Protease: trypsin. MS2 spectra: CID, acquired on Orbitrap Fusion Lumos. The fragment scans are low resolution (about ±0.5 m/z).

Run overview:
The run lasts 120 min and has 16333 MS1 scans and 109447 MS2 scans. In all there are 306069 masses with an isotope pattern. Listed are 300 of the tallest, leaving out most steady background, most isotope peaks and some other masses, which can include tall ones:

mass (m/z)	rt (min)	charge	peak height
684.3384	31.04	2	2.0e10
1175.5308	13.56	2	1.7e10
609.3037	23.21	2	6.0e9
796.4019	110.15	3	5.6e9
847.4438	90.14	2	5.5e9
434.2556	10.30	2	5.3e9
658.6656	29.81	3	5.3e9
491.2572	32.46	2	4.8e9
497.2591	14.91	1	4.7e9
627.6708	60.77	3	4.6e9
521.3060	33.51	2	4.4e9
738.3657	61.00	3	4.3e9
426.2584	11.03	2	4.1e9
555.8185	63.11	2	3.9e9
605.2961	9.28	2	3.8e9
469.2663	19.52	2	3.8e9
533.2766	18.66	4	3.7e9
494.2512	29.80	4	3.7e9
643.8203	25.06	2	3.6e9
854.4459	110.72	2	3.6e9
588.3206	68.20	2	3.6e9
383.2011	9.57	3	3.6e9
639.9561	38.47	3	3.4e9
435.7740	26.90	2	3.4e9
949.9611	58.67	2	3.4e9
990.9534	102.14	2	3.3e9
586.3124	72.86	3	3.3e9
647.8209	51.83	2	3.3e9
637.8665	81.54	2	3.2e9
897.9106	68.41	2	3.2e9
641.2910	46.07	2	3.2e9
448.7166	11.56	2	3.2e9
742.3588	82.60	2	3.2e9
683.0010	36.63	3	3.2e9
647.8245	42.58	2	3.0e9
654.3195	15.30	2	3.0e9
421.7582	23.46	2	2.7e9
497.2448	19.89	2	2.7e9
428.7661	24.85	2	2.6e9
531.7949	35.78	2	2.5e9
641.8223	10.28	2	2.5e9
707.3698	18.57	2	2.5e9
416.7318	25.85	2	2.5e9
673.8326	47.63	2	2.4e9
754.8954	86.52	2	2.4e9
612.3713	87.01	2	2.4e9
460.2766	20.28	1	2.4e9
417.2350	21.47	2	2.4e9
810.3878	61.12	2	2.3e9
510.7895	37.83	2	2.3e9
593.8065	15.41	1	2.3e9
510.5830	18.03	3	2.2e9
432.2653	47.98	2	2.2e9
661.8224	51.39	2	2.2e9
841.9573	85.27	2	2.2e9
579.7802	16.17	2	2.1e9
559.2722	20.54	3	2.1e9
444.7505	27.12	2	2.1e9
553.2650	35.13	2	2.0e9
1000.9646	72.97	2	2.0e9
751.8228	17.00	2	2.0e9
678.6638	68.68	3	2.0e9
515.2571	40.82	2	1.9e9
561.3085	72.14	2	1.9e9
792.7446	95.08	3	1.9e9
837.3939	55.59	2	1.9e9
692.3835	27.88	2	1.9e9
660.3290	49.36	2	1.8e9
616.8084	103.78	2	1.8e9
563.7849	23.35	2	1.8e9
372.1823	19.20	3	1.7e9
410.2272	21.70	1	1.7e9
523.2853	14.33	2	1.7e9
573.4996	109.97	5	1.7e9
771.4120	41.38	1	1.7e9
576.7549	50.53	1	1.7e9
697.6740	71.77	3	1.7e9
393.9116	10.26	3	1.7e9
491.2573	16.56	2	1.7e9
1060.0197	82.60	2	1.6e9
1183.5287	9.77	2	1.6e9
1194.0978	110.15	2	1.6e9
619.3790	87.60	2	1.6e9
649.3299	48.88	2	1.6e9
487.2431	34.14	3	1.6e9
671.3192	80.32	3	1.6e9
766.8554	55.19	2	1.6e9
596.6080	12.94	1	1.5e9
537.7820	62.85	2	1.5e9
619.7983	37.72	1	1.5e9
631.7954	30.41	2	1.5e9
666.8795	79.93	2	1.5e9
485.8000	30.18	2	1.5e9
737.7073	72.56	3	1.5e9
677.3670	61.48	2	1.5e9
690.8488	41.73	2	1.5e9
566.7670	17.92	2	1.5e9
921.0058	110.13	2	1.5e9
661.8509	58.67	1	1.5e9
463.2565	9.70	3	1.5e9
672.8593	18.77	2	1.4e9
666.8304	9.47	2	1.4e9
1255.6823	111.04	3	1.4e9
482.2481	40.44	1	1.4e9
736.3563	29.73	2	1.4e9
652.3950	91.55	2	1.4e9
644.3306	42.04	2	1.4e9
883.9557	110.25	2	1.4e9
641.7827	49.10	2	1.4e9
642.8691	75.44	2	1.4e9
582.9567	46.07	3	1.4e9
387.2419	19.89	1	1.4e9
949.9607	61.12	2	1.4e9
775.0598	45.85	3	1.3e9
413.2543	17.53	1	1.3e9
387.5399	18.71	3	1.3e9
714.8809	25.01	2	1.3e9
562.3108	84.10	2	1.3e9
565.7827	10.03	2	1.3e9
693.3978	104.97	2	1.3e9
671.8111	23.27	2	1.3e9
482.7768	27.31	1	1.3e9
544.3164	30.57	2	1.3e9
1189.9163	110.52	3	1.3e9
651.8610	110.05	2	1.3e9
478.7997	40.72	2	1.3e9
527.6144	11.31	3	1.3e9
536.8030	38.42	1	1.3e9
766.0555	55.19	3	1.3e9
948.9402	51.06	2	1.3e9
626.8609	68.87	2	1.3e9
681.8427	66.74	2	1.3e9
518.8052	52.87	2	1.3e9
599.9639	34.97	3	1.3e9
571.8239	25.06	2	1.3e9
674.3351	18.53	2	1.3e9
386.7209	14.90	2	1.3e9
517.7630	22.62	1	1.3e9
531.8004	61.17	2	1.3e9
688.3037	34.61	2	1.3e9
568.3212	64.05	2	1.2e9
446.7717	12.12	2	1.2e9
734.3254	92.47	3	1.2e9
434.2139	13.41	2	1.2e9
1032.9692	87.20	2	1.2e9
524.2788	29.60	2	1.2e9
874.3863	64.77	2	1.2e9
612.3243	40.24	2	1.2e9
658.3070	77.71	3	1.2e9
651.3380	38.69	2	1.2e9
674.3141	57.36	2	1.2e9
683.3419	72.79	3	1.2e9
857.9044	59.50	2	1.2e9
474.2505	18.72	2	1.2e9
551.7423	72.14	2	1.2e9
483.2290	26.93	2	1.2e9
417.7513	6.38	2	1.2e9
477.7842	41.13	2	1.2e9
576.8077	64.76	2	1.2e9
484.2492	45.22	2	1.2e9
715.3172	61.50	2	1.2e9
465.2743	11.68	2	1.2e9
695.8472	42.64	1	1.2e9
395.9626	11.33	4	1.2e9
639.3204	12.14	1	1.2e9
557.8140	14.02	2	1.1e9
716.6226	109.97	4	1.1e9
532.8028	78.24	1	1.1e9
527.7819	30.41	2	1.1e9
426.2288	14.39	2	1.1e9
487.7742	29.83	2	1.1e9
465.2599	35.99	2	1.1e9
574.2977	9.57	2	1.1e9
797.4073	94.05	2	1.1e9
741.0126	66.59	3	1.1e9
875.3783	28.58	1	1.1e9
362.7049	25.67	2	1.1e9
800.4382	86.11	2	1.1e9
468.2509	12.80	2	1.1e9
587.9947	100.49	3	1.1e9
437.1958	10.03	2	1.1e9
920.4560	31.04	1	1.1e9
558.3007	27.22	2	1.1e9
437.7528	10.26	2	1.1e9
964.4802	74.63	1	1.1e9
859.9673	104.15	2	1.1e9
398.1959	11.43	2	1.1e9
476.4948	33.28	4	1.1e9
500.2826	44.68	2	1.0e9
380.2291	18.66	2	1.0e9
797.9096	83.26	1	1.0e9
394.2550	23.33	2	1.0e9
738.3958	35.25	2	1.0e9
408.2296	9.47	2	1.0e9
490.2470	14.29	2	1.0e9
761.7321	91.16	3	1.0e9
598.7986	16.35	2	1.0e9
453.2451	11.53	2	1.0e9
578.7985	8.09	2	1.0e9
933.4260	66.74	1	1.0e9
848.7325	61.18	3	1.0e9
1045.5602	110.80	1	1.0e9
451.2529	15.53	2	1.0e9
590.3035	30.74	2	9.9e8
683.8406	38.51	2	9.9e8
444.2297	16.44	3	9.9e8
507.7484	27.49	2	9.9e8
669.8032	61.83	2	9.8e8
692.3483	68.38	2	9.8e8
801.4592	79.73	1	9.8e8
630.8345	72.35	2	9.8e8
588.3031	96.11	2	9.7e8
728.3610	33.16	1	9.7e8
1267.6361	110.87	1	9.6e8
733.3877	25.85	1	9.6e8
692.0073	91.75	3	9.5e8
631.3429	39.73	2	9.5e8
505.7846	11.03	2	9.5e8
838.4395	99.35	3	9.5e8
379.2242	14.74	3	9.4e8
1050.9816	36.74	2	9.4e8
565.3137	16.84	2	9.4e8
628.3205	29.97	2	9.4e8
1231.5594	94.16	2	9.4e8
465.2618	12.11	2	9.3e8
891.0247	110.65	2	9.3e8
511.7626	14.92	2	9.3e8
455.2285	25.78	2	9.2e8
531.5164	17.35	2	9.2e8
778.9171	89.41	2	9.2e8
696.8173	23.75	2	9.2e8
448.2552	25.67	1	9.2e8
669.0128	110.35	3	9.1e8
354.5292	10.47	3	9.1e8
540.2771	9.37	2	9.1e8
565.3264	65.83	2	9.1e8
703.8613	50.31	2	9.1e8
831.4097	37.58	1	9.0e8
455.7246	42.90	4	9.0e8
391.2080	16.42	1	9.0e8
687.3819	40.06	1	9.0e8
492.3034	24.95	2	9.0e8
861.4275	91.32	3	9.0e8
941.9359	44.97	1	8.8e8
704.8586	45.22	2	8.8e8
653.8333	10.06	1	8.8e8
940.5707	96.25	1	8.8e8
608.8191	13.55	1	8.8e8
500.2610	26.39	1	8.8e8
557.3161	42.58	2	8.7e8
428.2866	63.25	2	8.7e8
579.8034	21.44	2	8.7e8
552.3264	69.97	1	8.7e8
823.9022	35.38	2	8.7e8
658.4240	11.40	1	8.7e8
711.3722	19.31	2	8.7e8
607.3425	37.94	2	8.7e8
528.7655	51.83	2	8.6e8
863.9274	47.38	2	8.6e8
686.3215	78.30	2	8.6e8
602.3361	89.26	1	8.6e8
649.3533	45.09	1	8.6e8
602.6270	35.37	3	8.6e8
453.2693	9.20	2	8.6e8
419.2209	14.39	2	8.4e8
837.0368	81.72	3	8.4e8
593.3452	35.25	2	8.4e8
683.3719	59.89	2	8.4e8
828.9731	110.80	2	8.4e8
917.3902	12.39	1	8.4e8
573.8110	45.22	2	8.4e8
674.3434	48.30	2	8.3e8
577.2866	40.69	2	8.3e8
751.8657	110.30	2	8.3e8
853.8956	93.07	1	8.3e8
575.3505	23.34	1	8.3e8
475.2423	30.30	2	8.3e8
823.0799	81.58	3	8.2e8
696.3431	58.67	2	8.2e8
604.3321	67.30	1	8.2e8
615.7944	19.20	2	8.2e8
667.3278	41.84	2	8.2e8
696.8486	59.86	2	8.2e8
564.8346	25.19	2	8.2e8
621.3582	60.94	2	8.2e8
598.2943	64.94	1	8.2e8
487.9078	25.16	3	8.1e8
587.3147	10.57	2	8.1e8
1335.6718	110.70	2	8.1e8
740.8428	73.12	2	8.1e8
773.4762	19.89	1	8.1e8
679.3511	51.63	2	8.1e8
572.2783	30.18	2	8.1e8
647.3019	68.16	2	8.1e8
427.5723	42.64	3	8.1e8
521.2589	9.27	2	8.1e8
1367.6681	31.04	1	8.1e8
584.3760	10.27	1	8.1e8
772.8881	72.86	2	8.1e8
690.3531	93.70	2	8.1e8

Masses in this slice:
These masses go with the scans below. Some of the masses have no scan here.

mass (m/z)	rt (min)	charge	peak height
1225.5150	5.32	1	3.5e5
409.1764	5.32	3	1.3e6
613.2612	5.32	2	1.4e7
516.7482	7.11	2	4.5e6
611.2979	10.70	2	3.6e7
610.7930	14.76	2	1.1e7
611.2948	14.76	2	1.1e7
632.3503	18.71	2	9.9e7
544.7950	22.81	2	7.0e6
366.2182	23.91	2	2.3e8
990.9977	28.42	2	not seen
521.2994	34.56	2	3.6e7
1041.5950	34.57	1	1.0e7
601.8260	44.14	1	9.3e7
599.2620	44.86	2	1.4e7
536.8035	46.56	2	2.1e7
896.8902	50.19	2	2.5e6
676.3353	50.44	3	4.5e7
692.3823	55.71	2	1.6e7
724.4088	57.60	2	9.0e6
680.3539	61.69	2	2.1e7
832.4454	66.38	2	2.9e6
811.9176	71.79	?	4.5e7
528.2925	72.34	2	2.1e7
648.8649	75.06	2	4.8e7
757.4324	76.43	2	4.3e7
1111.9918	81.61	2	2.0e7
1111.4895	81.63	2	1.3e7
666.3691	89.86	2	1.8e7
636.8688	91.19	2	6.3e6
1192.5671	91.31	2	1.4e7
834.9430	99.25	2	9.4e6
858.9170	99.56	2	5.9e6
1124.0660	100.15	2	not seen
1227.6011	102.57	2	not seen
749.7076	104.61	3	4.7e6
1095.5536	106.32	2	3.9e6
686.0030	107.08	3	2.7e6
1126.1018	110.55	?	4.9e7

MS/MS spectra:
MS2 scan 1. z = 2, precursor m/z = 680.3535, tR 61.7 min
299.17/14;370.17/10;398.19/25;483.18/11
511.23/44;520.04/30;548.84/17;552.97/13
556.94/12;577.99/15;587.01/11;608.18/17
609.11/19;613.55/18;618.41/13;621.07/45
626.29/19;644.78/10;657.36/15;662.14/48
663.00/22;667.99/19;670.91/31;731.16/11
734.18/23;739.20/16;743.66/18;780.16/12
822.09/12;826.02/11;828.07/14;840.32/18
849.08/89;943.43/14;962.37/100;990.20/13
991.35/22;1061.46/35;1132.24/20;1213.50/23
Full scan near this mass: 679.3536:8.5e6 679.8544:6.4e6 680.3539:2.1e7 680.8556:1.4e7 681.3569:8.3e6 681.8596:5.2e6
Interpretation: AGVAVLDLTDEEK (confidence 99%)
Annotated peaks:
- 299.17: b4
- 370.17: a5
- 398.19: b5
- 483.18: a6
- 511.23: b6
- 520.04: y4
- 608.18: b7-18
- 621.07: y5
- 626.29: b7
- 644.78: y12^2+
- 670.91: parent-18^2+
- 734.18: y6
- 739.20: b8
- 840.32: b9
- 849.08: y7
- 962.37: y8
- 1061.46: y9
- 1132.24: y10
- 1213.50: b12

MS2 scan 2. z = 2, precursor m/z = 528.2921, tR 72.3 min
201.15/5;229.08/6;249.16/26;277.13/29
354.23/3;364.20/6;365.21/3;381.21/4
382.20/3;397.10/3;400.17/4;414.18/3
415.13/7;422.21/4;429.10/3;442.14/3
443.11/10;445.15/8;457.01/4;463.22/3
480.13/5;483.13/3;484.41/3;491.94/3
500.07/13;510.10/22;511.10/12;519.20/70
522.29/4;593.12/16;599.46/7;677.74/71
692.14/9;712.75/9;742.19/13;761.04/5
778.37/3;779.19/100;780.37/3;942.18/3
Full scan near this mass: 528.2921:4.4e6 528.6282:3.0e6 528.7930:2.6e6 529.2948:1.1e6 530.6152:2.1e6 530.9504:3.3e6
Interpretation: LYSVIDAFK (confidence 99%)
Annotated peaks:
- 249.16: a2
- 277.13: b2
- 364.20: b3
- 445.15: b4-18
- 480.13: y4
- 519.20: parent-18^2+
- 593.12: y5
- 692.14: y6
- 779.19: y7
- 780.37: y7 13C

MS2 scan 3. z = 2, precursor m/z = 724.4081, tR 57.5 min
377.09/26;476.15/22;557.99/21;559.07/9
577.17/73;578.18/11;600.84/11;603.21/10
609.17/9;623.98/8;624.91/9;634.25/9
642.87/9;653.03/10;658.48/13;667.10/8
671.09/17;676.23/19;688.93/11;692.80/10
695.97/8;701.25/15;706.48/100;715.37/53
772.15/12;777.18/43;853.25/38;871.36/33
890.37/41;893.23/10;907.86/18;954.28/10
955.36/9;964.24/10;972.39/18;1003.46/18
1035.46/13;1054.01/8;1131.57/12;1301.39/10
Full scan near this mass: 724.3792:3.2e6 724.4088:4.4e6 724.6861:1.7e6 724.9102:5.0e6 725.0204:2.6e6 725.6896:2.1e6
Interpretation: GATSQLLTVTVTTR (confidence 99%)
Annotated peaks:
- 377.09: y3
- 476.15: y4
- 557.99: b6
- 559.07: b6 13C
- 577.17: y5
- 578.18: y5 13C
- 600.84: y11-18^2+
- 671.09: b7
- 676.23: y6
- 695.97: y13^2+
- 715.37: parent-18^2+
- 772.15: b8
- 777.18: y7
- 853.25: b9-18
- 871.36: b9
- 890.37: y8
- 954.28: b10-18
- 972.39: b10
- 1003.46: y9
- 1131.57: y10

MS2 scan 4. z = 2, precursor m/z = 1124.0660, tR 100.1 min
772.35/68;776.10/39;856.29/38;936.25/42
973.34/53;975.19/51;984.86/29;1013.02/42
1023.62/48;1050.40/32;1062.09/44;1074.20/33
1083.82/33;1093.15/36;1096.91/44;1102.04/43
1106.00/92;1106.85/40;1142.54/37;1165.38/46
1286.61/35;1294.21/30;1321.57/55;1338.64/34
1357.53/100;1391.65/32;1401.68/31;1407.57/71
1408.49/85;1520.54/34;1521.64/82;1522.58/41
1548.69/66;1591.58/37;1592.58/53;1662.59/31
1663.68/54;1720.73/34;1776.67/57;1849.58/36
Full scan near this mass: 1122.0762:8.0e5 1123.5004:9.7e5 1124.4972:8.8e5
Interpretation: TAQAVLDFNGSGLSIMEISHR selected as M+1 (confidence 40%) or TAQAVLDFN[Deamidated]GSGLSIMEISHR (confidence 35%) or none of these (confidence 25%)
Annotated peaks for the leading candidate:
- 772.35: y6
- 1142.54: y10
- 1286.61: y12
- 1662.59: y15

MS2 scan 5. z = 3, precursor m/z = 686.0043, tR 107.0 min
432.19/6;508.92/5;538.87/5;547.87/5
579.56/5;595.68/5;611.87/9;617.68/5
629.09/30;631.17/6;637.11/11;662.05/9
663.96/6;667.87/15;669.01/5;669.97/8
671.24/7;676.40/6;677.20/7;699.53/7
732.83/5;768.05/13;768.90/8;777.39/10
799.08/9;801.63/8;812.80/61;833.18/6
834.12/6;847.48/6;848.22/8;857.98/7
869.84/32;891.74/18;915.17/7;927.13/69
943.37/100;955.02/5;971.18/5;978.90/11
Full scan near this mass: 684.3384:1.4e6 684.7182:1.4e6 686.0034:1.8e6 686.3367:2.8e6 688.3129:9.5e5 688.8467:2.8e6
Interpretation: VAFNPEHPFFADFNYLK (confidence 99%)
Annotated peaks:
- 432.19: b4
- 629.09: b11^2+
- 777.39: b7-18
- 812.80: y13^2+
- 869.84: y14^2+
- 943.37: y15^2+
- 978.90: y16^2+

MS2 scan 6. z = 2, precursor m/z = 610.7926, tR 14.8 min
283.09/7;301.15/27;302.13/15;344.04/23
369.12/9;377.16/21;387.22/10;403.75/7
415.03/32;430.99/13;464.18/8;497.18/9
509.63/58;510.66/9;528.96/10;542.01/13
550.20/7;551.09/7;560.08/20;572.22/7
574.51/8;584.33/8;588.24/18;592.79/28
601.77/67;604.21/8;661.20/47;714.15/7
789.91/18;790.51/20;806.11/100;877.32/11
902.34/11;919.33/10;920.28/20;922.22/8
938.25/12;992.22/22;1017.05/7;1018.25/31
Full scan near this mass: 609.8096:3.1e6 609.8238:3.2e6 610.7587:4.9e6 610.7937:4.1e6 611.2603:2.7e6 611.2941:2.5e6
Interpretation: LDDAPASSYPGK (confidence 95%)
Annotated peaks:
- 283.09: y3-18
- 301.15: y3
- 344.04: b3
- 403.75: y8^2+
- 415.03: b4
- 464.18: y4
- 601.77: parent-18^2+
- 806.11: y8
- 877.32: y9
- 902.34: b9-18
- 920.28: b9
- 992.22: y10

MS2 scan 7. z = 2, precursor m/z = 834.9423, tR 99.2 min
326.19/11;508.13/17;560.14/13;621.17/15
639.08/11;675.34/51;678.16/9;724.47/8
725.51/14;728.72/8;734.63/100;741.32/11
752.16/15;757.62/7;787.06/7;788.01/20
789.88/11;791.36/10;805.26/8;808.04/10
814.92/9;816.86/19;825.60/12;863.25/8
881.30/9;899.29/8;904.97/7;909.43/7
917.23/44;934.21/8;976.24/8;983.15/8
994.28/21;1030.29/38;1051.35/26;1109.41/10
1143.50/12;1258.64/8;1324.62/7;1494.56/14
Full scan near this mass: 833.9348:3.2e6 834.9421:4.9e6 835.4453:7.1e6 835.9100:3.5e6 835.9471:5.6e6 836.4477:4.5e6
Interpretation: EAPIDILEIDNTAVR (confidence 99%)
Annotated peaks:
- 508.13: b5-18
- 560.14: y5
- 621.17: b6-18
- 639.08: b6
- 675.34: y6
- 734.63: y13^2+
- 752.16: b7
- 825.60: parent-18^2+
- 863.25: b8-18
- 881.30: b8
- 899.29: y8-18
- 917.23: y8
- 976.24: b9-18
- 994.28: b9
- 1030.29: y9
- 1109.41: b10
- 1143.50: y10
- 1258.64: y11
- 1324.62: b12
- 1494.56: b14

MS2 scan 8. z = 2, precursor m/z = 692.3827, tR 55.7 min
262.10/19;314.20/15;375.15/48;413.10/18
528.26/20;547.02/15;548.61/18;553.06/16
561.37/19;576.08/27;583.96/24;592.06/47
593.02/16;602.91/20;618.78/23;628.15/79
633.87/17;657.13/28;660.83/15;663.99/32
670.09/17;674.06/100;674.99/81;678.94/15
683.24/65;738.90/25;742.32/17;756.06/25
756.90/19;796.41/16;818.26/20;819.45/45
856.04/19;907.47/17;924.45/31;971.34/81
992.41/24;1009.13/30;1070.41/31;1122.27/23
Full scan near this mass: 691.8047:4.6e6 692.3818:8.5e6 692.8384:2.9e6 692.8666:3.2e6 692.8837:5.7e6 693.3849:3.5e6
Interpretation: SLLVDNNPGVLSR (confidence 99%)
Annotated peaks:
- 262.10: y2
- 314.20: b3
- 375.15: y3
- 413.10: b4
- 528.26: b5
- 592.06: y11^2+
- 628.15: y6
- 683.24: parent-18^2+
- 742.32: y7
- 756.06: b7
- 971.34: y9
- 992.41: b10-17
- 1009.13: b10
- 1070.41: y10
- 1122.27: b11

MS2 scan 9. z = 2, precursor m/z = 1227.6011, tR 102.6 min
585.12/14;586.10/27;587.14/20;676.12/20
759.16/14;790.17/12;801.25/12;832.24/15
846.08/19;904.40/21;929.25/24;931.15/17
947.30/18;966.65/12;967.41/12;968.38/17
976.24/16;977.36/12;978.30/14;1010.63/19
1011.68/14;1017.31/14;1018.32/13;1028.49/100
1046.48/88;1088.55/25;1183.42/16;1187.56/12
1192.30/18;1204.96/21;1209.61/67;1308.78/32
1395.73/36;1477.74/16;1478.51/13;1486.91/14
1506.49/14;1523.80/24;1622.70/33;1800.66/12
Interpretation: GDFVEGQVVQSGYALNNPADVFK (confidence 90%)
Annotated peaks:
- 676.12: y6
- 790.17: y7
- 832.24: b8
- 904.40: y8
- 1017.31: y9
- 1088.55: y10
- 1308.78: y12
- 1395.73: y13
- 1523.80: y14
- 1622.70: y15

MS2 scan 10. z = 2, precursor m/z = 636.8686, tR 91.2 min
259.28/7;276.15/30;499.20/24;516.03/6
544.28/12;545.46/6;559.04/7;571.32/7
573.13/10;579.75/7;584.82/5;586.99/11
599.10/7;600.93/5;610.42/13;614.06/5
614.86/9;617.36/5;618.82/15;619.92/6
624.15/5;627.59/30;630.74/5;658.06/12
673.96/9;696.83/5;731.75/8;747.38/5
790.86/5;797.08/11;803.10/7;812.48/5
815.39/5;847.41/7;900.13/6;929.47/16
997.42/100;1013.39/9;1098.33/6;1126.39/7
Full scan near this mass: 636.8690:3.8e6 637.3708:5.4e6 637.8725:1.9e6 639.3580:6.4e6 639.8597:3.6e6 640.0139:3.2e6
Interpretation: FQPLLSELVAR (confidence 99%)
Annotated peaks:
- 276.15: b2
- 499.20: y9^2+
- 586.99: y5
- 599.10: b5
- 627.59: parent-18^2+
- 673.96: y6
- 797.08: b7-18
- 815.39: b7
- 997.42: y9
- 1098.33: b10

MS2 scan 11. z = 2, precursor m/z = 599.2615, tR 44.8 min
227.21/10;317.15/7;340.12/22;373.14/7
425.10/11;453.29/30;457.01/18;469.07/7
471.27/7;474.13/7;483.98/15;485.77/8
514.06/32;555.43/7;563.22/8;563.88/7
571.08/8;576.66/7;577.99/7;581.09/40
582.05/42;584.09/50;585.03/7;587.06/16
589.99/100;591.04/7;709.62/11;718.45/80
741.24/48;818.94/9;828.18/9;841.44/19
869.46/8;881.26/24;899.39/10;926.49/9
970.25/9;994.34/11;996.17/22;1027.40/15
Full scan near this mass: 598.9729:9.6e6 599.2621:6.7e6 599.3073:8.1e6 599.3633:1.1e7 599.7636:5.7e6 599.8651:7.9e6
Interpretation: NSDYEDWIR (confidence 99%)
Annotated peaks:
- 317.15: b3
- 457.01: y3-17
- 474.13: y3
- 589.99: parent-18^2+
- 718.45: y5
- 881.26: y6
- 996.17: y7

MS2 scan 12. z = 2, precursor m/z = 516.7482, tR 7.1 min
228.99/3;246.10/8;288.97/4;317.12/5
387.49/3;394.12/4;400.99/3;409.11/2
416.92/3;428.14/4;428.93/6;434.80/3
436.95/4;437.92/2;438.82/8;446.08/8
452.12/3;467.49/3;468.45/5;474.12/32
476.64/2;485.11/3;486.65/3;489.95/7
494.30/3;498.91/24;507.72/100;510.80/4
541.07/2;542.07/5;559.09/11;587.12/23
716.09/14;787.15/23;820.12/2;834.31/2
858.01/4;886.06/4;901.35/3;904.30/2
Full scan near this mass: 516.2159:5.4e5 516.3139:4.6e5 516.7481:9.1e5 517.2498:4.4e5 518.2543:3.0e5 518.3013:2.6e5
Interpretation: MNAELGQNR (confidence 99%)
Annotated peaks:
- 228.99: b2-17
- 246.10: b2
- 317.12: b3
- 394.12: y7^2+
- 416.92: y3
- 428.93: b4-17
- 446.08: b4
- 474.12: y4
- 507.72: parent-18^2+
- 541.07: b5-18
- 542.07: b5-17
- 559.09: b5
- 587.12: y5
- 716.09: y6
- 787.15: y7
- 901.35: y8

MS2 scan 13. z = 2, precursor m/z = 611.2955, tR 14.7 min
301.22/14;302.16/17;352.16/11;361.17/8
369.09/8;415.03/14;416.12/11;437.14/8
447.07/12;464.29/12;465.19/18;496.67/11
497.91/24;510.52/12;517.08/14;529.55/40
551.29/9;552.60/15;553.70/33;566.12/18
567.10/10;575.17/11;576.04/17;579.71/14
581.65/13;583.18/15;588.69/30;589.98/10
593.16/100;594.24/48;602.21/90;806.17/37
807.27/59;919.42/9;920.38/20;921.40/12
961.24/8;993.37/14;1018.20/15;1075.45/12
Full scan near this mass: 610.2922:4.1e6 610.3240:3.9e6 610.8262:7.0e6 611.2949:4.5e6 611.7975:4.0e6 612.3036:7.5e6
Interpretation: LDDAPASSYPGK selected as M+1 (confidence 99%)
Annotated peaks:
- 301.22: y3
- 415.03: b4
- 447.07: y4-17
- 464.29: y4
- 496.67: y10^2+
- 551.29: y5
- 583.18: b6
- 806.17: y8
- 920.38: b9
- 921.40: b9 13C

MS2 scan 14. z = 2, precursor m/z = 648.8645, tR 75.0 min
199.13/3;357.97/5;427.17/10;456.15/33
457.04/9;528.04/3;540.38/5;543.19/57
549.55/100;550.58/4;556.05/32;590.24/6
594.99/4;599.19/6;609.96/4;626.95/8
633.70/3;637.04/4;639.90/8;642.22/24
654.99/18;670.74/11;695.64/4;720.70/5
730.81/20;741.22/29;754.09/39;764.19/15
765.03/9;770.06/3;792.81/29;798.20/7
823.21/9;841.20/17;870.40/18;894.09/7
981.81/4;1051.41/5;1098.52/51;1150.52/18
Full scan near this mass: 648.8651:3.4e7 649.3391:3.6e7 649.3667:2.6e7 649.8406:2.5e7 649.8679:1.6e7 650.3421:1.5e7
Interpretation: VVC[Nethylmaleimide]EVVSPLVK (confidence 99%)
Annotated peaks:
- 199.13: b2
- 427.17: b3
- 456.15: y4
- 457.04: y4 13C
- 528.04: a4
- 543.19: y5
- 549.55: y9^2+
- 556.05: b4
- 590.24: y10-18^2+
- 599.19: y10^2+
- 637.04: b5-18
- 639.90: parent-18^2+
- 642.22: y6
- 654.99: b5
- 741.22: y7
- 754.09: b6
- 823.21: b7-18
- 841.20: b7
- 870.40: y8
- 1051.41: b9
- 1098.52: y9
- 1150.52: b10

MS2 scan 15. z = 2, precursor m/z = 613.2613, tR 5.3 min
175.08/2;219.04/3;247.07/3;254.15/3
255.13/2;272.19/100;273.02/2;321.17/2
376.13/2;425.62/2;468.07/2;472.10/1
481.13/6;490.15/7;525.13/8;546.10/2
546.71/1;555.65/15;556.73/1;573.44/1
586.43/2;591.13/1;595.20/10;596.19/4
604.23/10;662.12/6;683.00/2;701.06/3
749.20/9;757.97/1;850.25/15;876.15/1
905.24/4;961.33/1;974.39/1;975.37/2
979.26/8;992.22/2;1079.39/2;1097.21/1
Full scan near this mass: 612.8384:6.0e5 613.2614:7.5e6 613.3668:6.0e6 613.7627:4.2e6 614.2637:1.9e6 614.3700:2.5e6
Interpretation: DMETSHGFSSK (confidence 99%)
Annotated peaks:
- 219.04: a2
- 247.07: b2
- 254.15: y5-18^2+
- 321.17: y3
- 468.07: y4
- 481.13: y9-18^2+
- 490.15: y9^2+
- 525.13: y5
- 555.65: y10^2+
- 604.23: parent-18^2+
- 662.12: y6
- 701.06: b6
- 749.20: y7
- 850.25: y8
- 905.24: b8
- 979.26: y9
- 992.22: b9

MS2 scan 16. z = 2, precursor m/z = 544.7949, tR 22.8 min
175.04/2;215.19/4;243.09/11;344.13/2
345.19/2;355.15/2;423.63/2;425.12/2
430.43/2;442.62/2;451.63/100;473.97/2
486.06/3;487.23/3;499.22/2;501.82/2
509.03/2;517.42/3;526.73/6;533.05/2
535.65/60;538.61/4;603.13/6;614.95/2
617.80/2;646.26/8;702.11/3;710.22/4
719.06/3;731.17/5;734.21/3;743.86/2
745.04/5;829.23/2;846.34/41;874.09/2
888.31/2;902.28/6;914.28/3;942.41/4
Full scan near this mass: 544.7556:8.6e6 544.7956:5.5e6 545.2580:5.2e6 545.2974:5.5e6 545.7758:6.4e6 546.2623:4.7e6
Interpretation: LETVEEAGIK (confidence 99%)
Annotated peaks:
- 215.19: a2
- 243.09: b2
- 344.13: b3
- 423.63: y8^2+
- 425.12: b4-18
- 499.22: y5-18
- 535.65: parent-18^2+
- 646.26: y6
- 846.34: y8
- 942.41: b9

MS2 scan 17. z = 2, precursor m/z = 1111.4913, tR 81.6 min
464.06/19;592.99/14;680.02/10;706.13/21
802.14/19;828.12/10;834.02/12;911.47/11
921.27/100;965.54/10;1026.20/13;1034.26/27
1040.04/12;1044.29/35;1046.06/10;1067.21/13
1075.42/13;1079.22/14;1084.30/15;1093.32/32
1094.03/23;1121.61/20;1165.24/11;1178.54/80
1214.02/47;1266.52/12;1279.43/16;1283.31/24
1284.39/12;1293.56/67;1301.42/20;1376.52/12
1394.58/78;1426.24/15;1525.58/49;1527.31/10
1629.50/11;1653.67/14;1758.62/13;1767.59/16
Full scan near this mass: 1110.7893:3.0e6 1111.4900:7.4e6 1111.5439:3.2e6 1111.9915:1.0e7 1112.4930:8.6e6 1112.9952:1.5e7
Interpretation: FSGYNQMTDGSISQLEGEMK (confidence 99%)
Annotated peaks:
- 464.06: y4
- 592.99: y5
- 680.02: b6-17
- 706.13: y6
- 828.12: b7
- 834.02: y7
- 921.27: y8
- 1026.20: b9-18
- 1034.26: y9
- 1044.29: b9
- 1084.30: b10-17
- 1121.61: y10
- 1178.54: y11
- 1283.31: b12-18
- 1293.56: y12
- 1301.42: b12
- 1376.52: y13-18
- 1394.58: y13
- 1525.58: y14
- 1629.50: b15
- 1653.67: y15
- 1758.62: b16
- 1767.59: y16

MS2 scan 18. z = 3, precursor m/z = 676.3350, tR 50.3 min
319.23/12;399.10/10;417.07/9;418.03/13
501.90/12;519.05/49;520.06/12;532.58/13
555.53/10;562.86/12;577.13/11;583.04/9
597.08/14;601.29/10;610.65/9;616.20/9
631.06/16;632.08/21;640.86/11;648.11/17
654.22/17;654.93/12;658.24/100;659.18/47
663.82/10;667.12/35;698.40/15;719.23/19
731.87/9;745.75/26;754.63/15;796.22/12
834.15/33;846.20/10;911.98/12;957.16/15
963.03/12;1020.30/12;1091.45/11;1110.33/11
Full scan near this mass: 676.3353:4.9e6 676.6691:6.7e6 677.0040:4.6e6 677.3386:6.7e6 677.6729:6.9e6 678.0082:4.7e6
Interpretation: YELADKVTSGEDSITVDGK (confidence 99%)
Annotated peaks:
- 418.03: y4
- 519.05: y5
- 520.06: y5 13C
- 532.58: b10^2+
- 597.08: b11^2+
- 632.08: y6
- 654.22: y13^2+
- 698.40: b13^2+
- 719.23: y7
- 745.75: b14-18^2+
- 754.63: b14^2+
- 796.22: b15-18^2+
- 834.15: y8
- 1020.30: y10

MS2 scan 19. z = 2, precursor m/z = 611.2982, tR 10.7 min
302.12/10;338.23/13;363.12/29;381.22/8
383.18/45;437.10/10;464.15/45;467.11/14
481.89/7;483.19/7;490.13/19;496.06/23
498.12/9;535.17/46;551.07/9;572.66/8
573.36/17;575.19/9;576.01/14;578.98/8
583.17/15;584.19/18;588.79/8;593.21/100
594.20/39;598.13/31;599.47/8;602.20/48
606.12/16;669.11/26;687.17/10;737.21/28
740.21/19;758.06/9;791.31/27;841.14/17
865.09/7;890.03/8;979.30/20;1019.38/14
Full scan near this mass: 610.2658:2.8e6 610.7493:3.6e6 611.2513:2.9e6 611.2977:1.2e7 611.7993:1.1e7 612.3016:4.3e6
Interpretation: EINQMAATSTR (confidence 99%)
Annotated peaks:
- 363.12: y3
- 464.15: y4
- 467.11: b4-18
- 490.13: y9^2+
- 535.17: y5
- 598.13: b5-18
- 602.20: parent-18^2+
- 606.12: y6
- 669.11: b6-18
- 687.17: b6
- 737.21: y7
- 740.21: b7-18
- 979.30: y9
- 1019.38: a10

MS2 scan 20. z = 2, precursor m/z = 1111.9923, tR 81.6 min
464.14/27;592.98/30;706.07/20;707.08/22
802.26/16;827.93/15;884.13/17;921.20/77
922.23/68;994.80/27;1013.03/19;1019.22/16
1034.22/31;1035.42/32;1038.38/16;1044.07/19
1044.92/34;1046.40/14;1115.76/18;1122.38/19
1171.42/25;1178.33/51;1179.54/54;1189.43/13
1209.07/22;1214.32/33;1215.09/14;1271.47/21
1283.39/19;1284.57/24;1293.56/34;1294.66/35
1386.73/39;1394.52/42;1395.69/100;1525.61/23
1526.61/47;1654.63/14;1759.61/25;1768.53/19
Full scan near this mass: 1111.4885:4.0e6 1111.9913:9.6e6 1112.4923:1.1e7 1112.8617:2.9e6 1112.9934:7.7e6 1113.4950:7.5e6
Relative to scan 17, the neutral mass is about 1.00 Da heavier. The peaks in common include scan 17's b9, y4, y5 and y6.
Interpretation: FSGYNQMTDGSISQ[Deamidated]LEGEMK (confidence 65%) or FSGYNQMTDGSISQLEGEMK selected as M+1 (confidence 20%)
Annotated peaks for the leading candidate:
- 464.14: y4
- 592.98: y5
- 706.07: y6
- 827.93: y15^2+
- 994.80: y18^2+
- 1035.42: y9
- 1038.38: y19^2+
- 1044.07: b9
- 1122.38: y10
- 1171.42: b11-17
- 1179.54: y11
- 1283.39: b12-18
- 1284.57: b12-17
- 1294.66: y12
- 1395.69: y13
- 1526.61: y14
- 1654.63: y15
- 1759.61: b16
- 1768.53: y16

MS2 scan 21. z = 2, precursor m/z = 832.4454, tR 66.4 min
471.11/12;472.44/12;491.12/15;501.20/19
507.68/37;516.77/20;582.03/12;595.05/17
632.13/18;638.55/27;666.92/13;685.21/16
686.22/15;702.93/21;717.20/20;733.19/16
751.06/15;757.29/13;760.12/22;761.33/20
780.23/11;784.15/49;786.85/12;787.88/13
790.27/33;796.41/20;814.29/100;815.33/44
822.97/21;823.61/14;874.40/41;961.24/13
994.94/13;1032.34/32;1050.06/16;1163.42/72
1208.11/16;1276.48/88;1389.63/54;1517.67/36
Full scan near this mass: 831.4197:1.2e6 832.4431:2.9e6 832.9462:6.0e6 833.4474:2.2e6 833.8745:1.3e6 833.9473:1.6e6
Interpretation: RYSPQEISAMILQK (confidence 99%)
Annotated peaks:
- 501.20: y4
- 507.68: y9-18^2+ or b9-18^2+
- 516.77: y9^2+ or b9^2+
- 632.13: b5
- 685.21: y6-18
- 733.19: a6
- 790.27: y7
- 823.61: parent-18^2+
- 874.40: b7
- 961.24: b8
- 1032.34: y9 or b9
- 1163.42: b10
- 1276.48: b11
- 1389.63: b12
- 1517.67: b13

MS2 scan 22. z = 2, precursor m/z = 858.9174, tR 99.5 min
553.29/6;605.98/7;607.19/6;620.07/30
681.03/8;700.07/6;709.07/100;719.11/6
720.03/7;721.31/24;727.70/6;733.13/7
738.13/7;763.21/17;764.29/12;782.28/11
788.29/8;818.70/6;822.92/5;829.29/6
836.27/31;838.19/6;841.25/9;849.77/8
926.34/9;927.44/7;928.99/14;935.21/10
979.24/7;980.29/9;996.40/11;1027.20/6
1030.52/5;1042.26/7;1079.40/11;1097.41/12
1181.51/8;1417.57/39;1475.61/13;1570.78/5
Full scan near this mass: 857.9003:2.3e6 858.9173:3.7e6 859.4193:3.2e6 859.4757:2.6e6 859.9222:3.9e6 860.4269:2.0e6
Interpretation: WLPDYLFTGGEYQK (confidence 90%)
Annotated peaks:
- 681.03: y6
- 709.07: y12^2+
- 782.28: y7
- 788.29: b6
- 849.77: parent-18^2+
- 928.99: y8
- 935.21: b7
- 1042.26: y9
- 1417.57: y12
- 1570.78: b13

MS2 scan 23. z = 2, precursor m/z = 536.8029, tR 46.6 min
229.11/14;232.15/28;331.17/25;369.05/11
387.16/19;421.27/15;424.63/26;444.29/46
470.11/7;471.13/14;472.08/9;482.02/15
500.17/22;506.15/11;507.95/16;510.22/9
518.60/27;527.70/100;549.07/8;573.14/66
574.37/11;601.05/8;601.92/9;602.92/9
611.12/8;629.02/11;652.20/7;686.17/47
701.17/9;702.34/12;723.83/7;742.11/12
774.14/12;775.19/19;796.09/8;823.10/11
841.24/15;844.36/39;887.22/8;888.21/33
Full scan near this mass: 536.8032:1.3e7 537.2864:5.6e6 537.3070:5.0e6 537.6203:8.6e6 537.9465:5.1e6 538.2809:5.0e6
Interpretation: none found

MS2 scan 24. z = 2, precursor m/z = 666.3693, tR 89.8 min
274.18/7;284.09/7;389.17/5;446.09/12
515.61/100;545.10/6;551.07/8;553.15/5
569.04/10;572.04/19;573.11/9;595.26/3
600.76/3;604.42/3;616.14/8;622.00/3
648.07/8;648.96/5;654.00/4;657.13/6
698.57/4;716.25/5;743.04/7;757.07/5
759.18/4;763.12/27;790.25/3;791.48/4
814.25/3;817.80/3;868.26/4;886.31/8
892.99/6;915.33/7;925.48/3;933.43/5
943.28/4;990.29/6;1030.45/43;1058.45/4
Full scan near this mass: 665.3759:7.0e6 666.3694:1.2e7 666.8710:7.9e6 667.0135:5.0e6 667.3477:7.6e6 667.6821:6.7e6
Interpretation: TSLPGIFAVGDVR (confidence 99%)
Annotated peaks:
- 284.09: b3-18
- 389.17: y3
- 446.09: y4
- 515.61: y10^2+
- 545.10: y5
- 551.07: b6-18
- 569.04: b6
- 572.04: y11^2+
- 616.14: y6
- 716.25: b7
- 763.12: y7
- 868.26: b9-18
- 886.31: b9
- 925.48: b10-18
- 933.43: y9
- 943.28: b10
- 1030.45: y10
- 1058.45: b11

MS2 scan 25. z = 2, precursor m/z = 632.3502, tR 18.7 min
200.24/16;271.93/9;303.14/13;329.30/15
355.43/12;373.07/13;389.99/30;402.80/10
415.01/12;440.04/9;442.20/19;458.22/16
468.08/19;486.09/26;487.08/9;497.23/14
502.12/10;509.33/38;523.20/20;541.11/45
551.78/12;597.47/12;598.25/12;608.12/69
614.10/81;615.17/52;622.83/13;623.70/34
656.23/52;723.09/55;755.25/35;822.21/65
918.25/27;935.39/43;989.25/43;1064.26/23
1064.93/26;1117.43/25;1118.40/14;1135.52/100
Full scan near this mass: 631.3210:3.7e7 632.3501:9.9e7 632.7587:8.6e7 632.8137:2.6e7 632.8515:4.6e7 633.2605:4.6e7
Interpretation: KAELVDVYAQK (confidence 99%)
Annotated peaks:
- 200.24: b2
- 402.80: y7-18^2+
- 442.20: b4
- 468.08: y8^2+
- 509.33: y4
- 523.20: b5-18
- 541.11: b5
- 608.12: y5
- 656.23: b6
- 723.09: y6
- 755.25: b7
- 822.21: y7
- 918.25: b8
- 935.39: y8
- 989.25: b9
- 1064.26: y9
- 1117.43: b10
- 1118.40: b10 13C
- 1135.52: y10

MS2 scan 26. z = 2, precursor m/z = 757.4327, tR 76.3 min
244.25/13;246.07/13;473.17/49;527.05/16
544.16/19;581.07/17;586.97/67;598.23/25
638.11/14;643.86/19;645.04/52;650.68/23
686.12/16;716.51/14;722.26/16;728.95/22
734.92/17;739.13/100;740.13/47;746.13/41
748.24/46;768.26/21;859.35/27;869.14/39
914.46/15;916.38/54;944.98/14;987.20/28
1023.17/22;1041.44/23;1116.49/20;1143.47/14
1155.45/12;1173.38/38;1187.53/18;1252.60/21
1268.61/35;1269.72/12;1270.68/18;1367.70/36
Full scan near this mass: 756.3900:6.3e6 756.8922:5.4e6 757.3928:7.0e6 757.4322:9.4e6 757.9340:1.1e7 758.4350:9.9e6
Interpretation: NVLAEAGLTTANIVK (confidence 99%)
Annotated peaks:
- 246.07: y2
- 473.17: y4
- 527.05: b5
- 544.16: y5
- 581.07: b6-17
- 598.23: b6
- 638.11: b7-17
- 645.04: y6
- 650.68: y13^2+
- 746.13: y7
- 748.24: parent-18^2+
- 768.26: b8
- 859.35: y8
- 916.38: y9
- 1041.44: b11
- 1116.49: y11
- 1155.45: b12
- 1187.53: y12
- 1268.61: b13
- 1269.72: b13 13C
- 1367.70: b14

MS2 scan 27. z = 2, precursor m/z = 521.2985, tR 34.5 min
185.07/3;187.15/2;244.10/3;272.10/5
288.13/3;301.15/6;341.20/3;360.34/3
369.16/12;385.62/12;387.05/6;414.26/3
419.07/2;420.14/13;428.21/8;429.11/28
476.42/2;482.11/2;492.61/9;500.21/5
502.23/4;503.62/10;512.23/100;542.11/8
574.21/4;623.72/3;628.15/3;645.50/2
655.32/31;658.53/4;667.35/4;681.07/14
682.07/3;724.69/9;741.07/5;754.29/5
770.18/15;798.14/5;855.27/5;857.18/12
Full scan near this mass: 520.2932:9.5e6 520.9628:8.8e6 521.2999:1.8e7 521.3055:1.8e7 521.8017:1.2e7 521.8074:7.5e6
Interpretation: ADTVIQLGPK (confidence 99%)
Annotated peaks:
- 187.15: b2
- 244.10: y2
- 288.13: b3
- 301.15: y3
- 387.05: b4
- 414.26: y4
- 428.21: y8^2+
- 482.11: b5-18
- 500.21: b5
- 512.23: parent-18^2+
- 542.11: y5
- 628.15: b6
- 655.32: y6
- 741.07: b7
- 754.29: y7
- 770.18: a8
- 798.14: b8
- 855.27: y8

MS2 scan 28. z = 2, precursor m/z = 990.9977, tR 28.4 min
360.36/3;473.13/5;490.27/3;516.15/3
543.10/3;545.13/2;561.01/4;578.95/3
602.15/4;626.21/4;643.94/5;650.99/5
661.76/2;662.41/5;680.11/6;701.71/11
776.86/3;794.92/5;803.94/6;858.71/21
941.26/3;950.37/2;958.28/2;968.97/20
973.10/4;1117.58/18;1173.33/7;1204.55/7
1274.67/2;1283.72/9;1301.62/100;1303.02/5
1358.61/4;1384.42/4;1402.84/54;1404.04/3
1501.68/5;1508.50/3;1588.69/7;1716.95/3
Interpretation: TYGASVTPSPSETTEIGRK (confidence 99%)
Annotated peaks:
- 360.36: y3
- 473.13: y4
- 561.01: b6-18
- 602.15: y5
- 662.41: b7-18
- 680.11: b7
- 701.71: y13^2+
- 794.92: y15^2+
- 858.71: y17^2+
- 1117.58: y10
- 1204.55: y11
- 1283.72: y12-18
- 1301.62: y12
- 1402.84: y13
- 1404.04: y13 13C
- 1501.68: y14
- 1508.50: b15
- 1588.69: y15
- 1716.95: y17

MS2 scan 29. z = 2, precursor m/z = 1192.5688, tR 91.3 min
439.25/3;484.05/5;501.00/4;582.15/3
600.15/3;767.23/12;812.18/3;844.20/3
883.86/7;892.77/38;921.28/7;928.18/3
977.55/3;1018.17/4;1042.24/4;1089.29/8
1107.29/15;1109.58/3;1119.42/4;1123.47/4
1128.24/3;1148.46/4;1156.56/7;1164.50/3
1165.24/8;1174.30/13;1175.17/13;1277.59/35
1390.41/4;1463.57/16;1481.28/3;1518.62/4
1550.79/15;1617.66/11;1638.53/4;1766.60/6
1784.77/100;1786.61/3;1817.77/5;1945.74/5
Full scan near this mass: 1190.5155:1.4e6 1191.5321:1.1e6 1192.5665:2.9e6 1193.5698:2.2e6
Interpretation: NGEEAVPHSWPWQVSLQYEK (confidence 99%)
Annotated peaks:
- 439.25: y3
- 484.05: b5-17
- 501.00: b5
- 582.15: b6-18
- 600.15: b6
- 767.23: y6
- 883.86: y14-18^2+
- 892.77: y14^2+
- 921.28: b9
- 1089.29: b10-18
- 1107.29: b10
- 1119.42: b19^2+
- 1277.59: y10
- 1390.41: b12
- 1463.57: y11
- 1518.62: b13
- 1550.79: y12
- 1617.66: b14
- 1766.60: y14-18
- 1784.77: y14
- 1817.77: b16
- 1945.74: b17

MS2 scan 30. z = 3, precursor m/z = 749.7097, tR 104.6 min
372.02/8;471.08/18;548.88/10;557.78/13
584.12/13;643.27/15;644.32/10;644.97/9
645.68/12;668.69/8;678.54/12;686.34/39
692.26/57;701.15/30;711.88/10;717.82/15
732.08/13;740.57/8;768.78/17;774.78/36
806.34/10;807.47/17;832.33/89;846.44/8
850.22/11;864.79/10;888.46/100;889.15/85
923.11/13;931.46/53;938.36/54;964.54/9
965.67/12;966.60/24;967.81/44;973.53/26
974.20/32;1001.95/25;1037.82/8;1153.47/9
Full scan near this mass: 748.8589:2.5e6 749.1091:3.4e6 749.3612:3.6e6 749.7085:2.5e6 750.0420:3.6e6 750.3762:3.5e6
Interpretation: TAQAVLDFN[Deamidated]GSGLSIMEISHR (confidence 85%) or none of these (confidence 15%)
Annotated peaks:
- 372.02: b4
- 471.08: b5
- 701.15: y13^2+
- 774.78: y14^2+
- 832.33: y15^2+
- 846.44: b8
- 889.15: y16^2+
- 938.36: y17^2+
- 974.20: y18^2+
- 1037.82: y19^2+

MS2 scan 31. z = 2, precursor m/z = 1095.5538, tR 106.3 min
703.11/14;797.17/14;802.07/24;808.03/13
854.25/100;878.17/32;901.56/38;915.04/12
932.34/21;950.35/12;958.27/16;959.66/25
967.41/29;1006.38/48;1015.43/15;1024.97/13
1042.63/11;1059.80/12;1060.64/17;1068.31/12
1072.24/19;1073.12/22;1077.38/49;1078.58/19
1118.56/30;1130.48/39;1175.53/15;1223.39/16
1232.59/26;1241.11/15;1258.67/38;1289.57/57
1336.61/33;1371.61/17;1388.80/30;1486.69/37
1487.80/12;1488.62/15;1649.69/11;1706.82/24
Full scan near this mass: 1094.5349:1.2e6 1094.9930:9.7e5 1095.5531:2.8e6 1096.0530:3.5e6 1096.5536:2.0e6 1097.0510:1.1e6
Interpretation: LQELGYDIQYIGSYTGIEK (confidence 99%)
Annotated peaks:
- 797.17: y7
- 854.25: y8
- 932.34: b8
- 950.35: y9-17
- 967.41: y9
- 1130.48: y10
- 1223.39: b10
- 1258.67: y11
- 1336.61: b11
- 1371.61: y12
- 1486.69: y13
- 1487.80: y13 13C
- 1649.69: y14
- 1706.82: y15

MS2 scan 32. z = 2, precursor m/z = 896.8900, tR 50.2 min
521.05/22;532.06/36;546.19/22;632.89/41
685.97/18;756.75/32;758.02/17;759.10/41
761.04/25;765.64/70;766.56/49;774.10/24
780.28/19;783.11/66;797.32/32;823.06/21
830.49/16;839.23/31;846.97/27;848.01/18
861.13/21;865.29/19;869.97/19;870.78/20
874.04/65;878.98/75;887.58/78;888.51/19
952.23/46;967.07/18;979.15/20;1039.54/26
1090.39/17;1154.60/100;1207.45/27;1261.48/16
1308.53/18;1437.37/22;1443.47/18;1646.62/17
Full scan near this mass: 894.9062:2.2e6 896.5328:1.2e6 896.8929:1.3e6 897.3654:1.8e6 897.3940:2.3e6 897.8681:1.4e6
Interpretation: NIQETC[Nethylmaleimide]MSQTGWNR (confidence 99%)
Annotated peaks:
- 532.06: y4
- 632.89: y5
- 761.04: y6
- 774.10: y12-18^2+
- 783.11: y12^2+
- 887.58: parent-18^2+
- 979.15: y8
- 1207.45: y9
- 1261.48: b10
- 1308.53: y10
- 1437.37: y11

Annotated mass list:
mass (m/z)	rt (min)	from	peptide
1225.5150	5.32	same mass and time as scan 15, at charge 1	DMETSHGFSSK
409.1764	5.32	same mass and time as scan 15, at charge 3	DMETSHGFSSK
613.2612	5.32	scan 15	DMETSHGFSSK
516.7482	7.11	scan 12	MNAELGQNR
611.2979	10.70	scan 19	EINQMAATSTR
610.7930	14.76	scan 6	LDDAPASSYPGK
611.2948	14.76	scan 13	LDDAPASSYPGK selected as M+1
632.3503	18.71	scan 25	KAELVDVYAQK
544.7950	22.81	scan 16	LETVEEAGIK
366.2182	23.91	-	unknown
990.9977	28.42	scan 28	TYGASVTPSPSETTEIGRK
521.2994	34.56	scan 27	ADTVIQLGPK
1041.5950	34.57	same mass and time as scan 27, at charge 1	ADTVIQLGPK
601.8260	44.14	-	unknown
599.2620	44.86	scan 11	NSDYEDWIR
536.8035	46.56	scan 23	unknown
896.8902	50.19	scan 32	NIQETC[Nethylmaleimide]MSQTGWNR
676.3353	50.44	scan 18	YELADKVTSGEDSITVDGK
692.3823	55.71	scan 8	SLLVDNNPGVLSR
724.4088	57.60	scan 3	GATSQLLTVTVTTR
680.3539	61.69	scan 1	AGVAVLDLTDEEK
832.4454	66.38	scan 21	RYSPQEISAMILQK
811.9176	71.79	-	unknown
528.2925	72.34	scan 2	LYSVIDAFK
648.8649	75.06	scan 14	VVC[Nethylmaleimide]EVVSPLVK
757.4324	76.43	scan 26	NVLAEAGLTTANIVK
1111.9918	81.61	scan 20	FSGYNQMTDGSISQ[Deamidated]LEGEMK (uncertain)
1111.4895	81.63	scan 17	FSGYNQMTDGSISQLEGEMK
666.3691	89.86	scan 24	TSLPGIFAVGDVR
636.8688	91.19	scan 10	FQPLLSELVAR
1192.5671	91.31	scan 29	NGEEAVPHSWPWQVSLQYEK
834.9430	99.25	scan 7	EAPIDILEIDNTAVR
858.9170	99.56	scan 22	WLPDYLFTGGEYQK
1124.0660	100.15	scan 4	TAQAVLDFNGSGLSIMEISHR selected as M+1 (only a guess)
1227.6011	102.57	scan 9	GDFVEGQVVQSGYALNNPADVFK
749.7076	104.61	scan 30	TAQAVLDFN[Deamidated]GSGLSIMEISHR
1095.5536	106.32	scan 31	LQELGYDIQYIGSYTGIEK
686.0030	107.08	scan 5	VAFNPEHPFFADFNYLK
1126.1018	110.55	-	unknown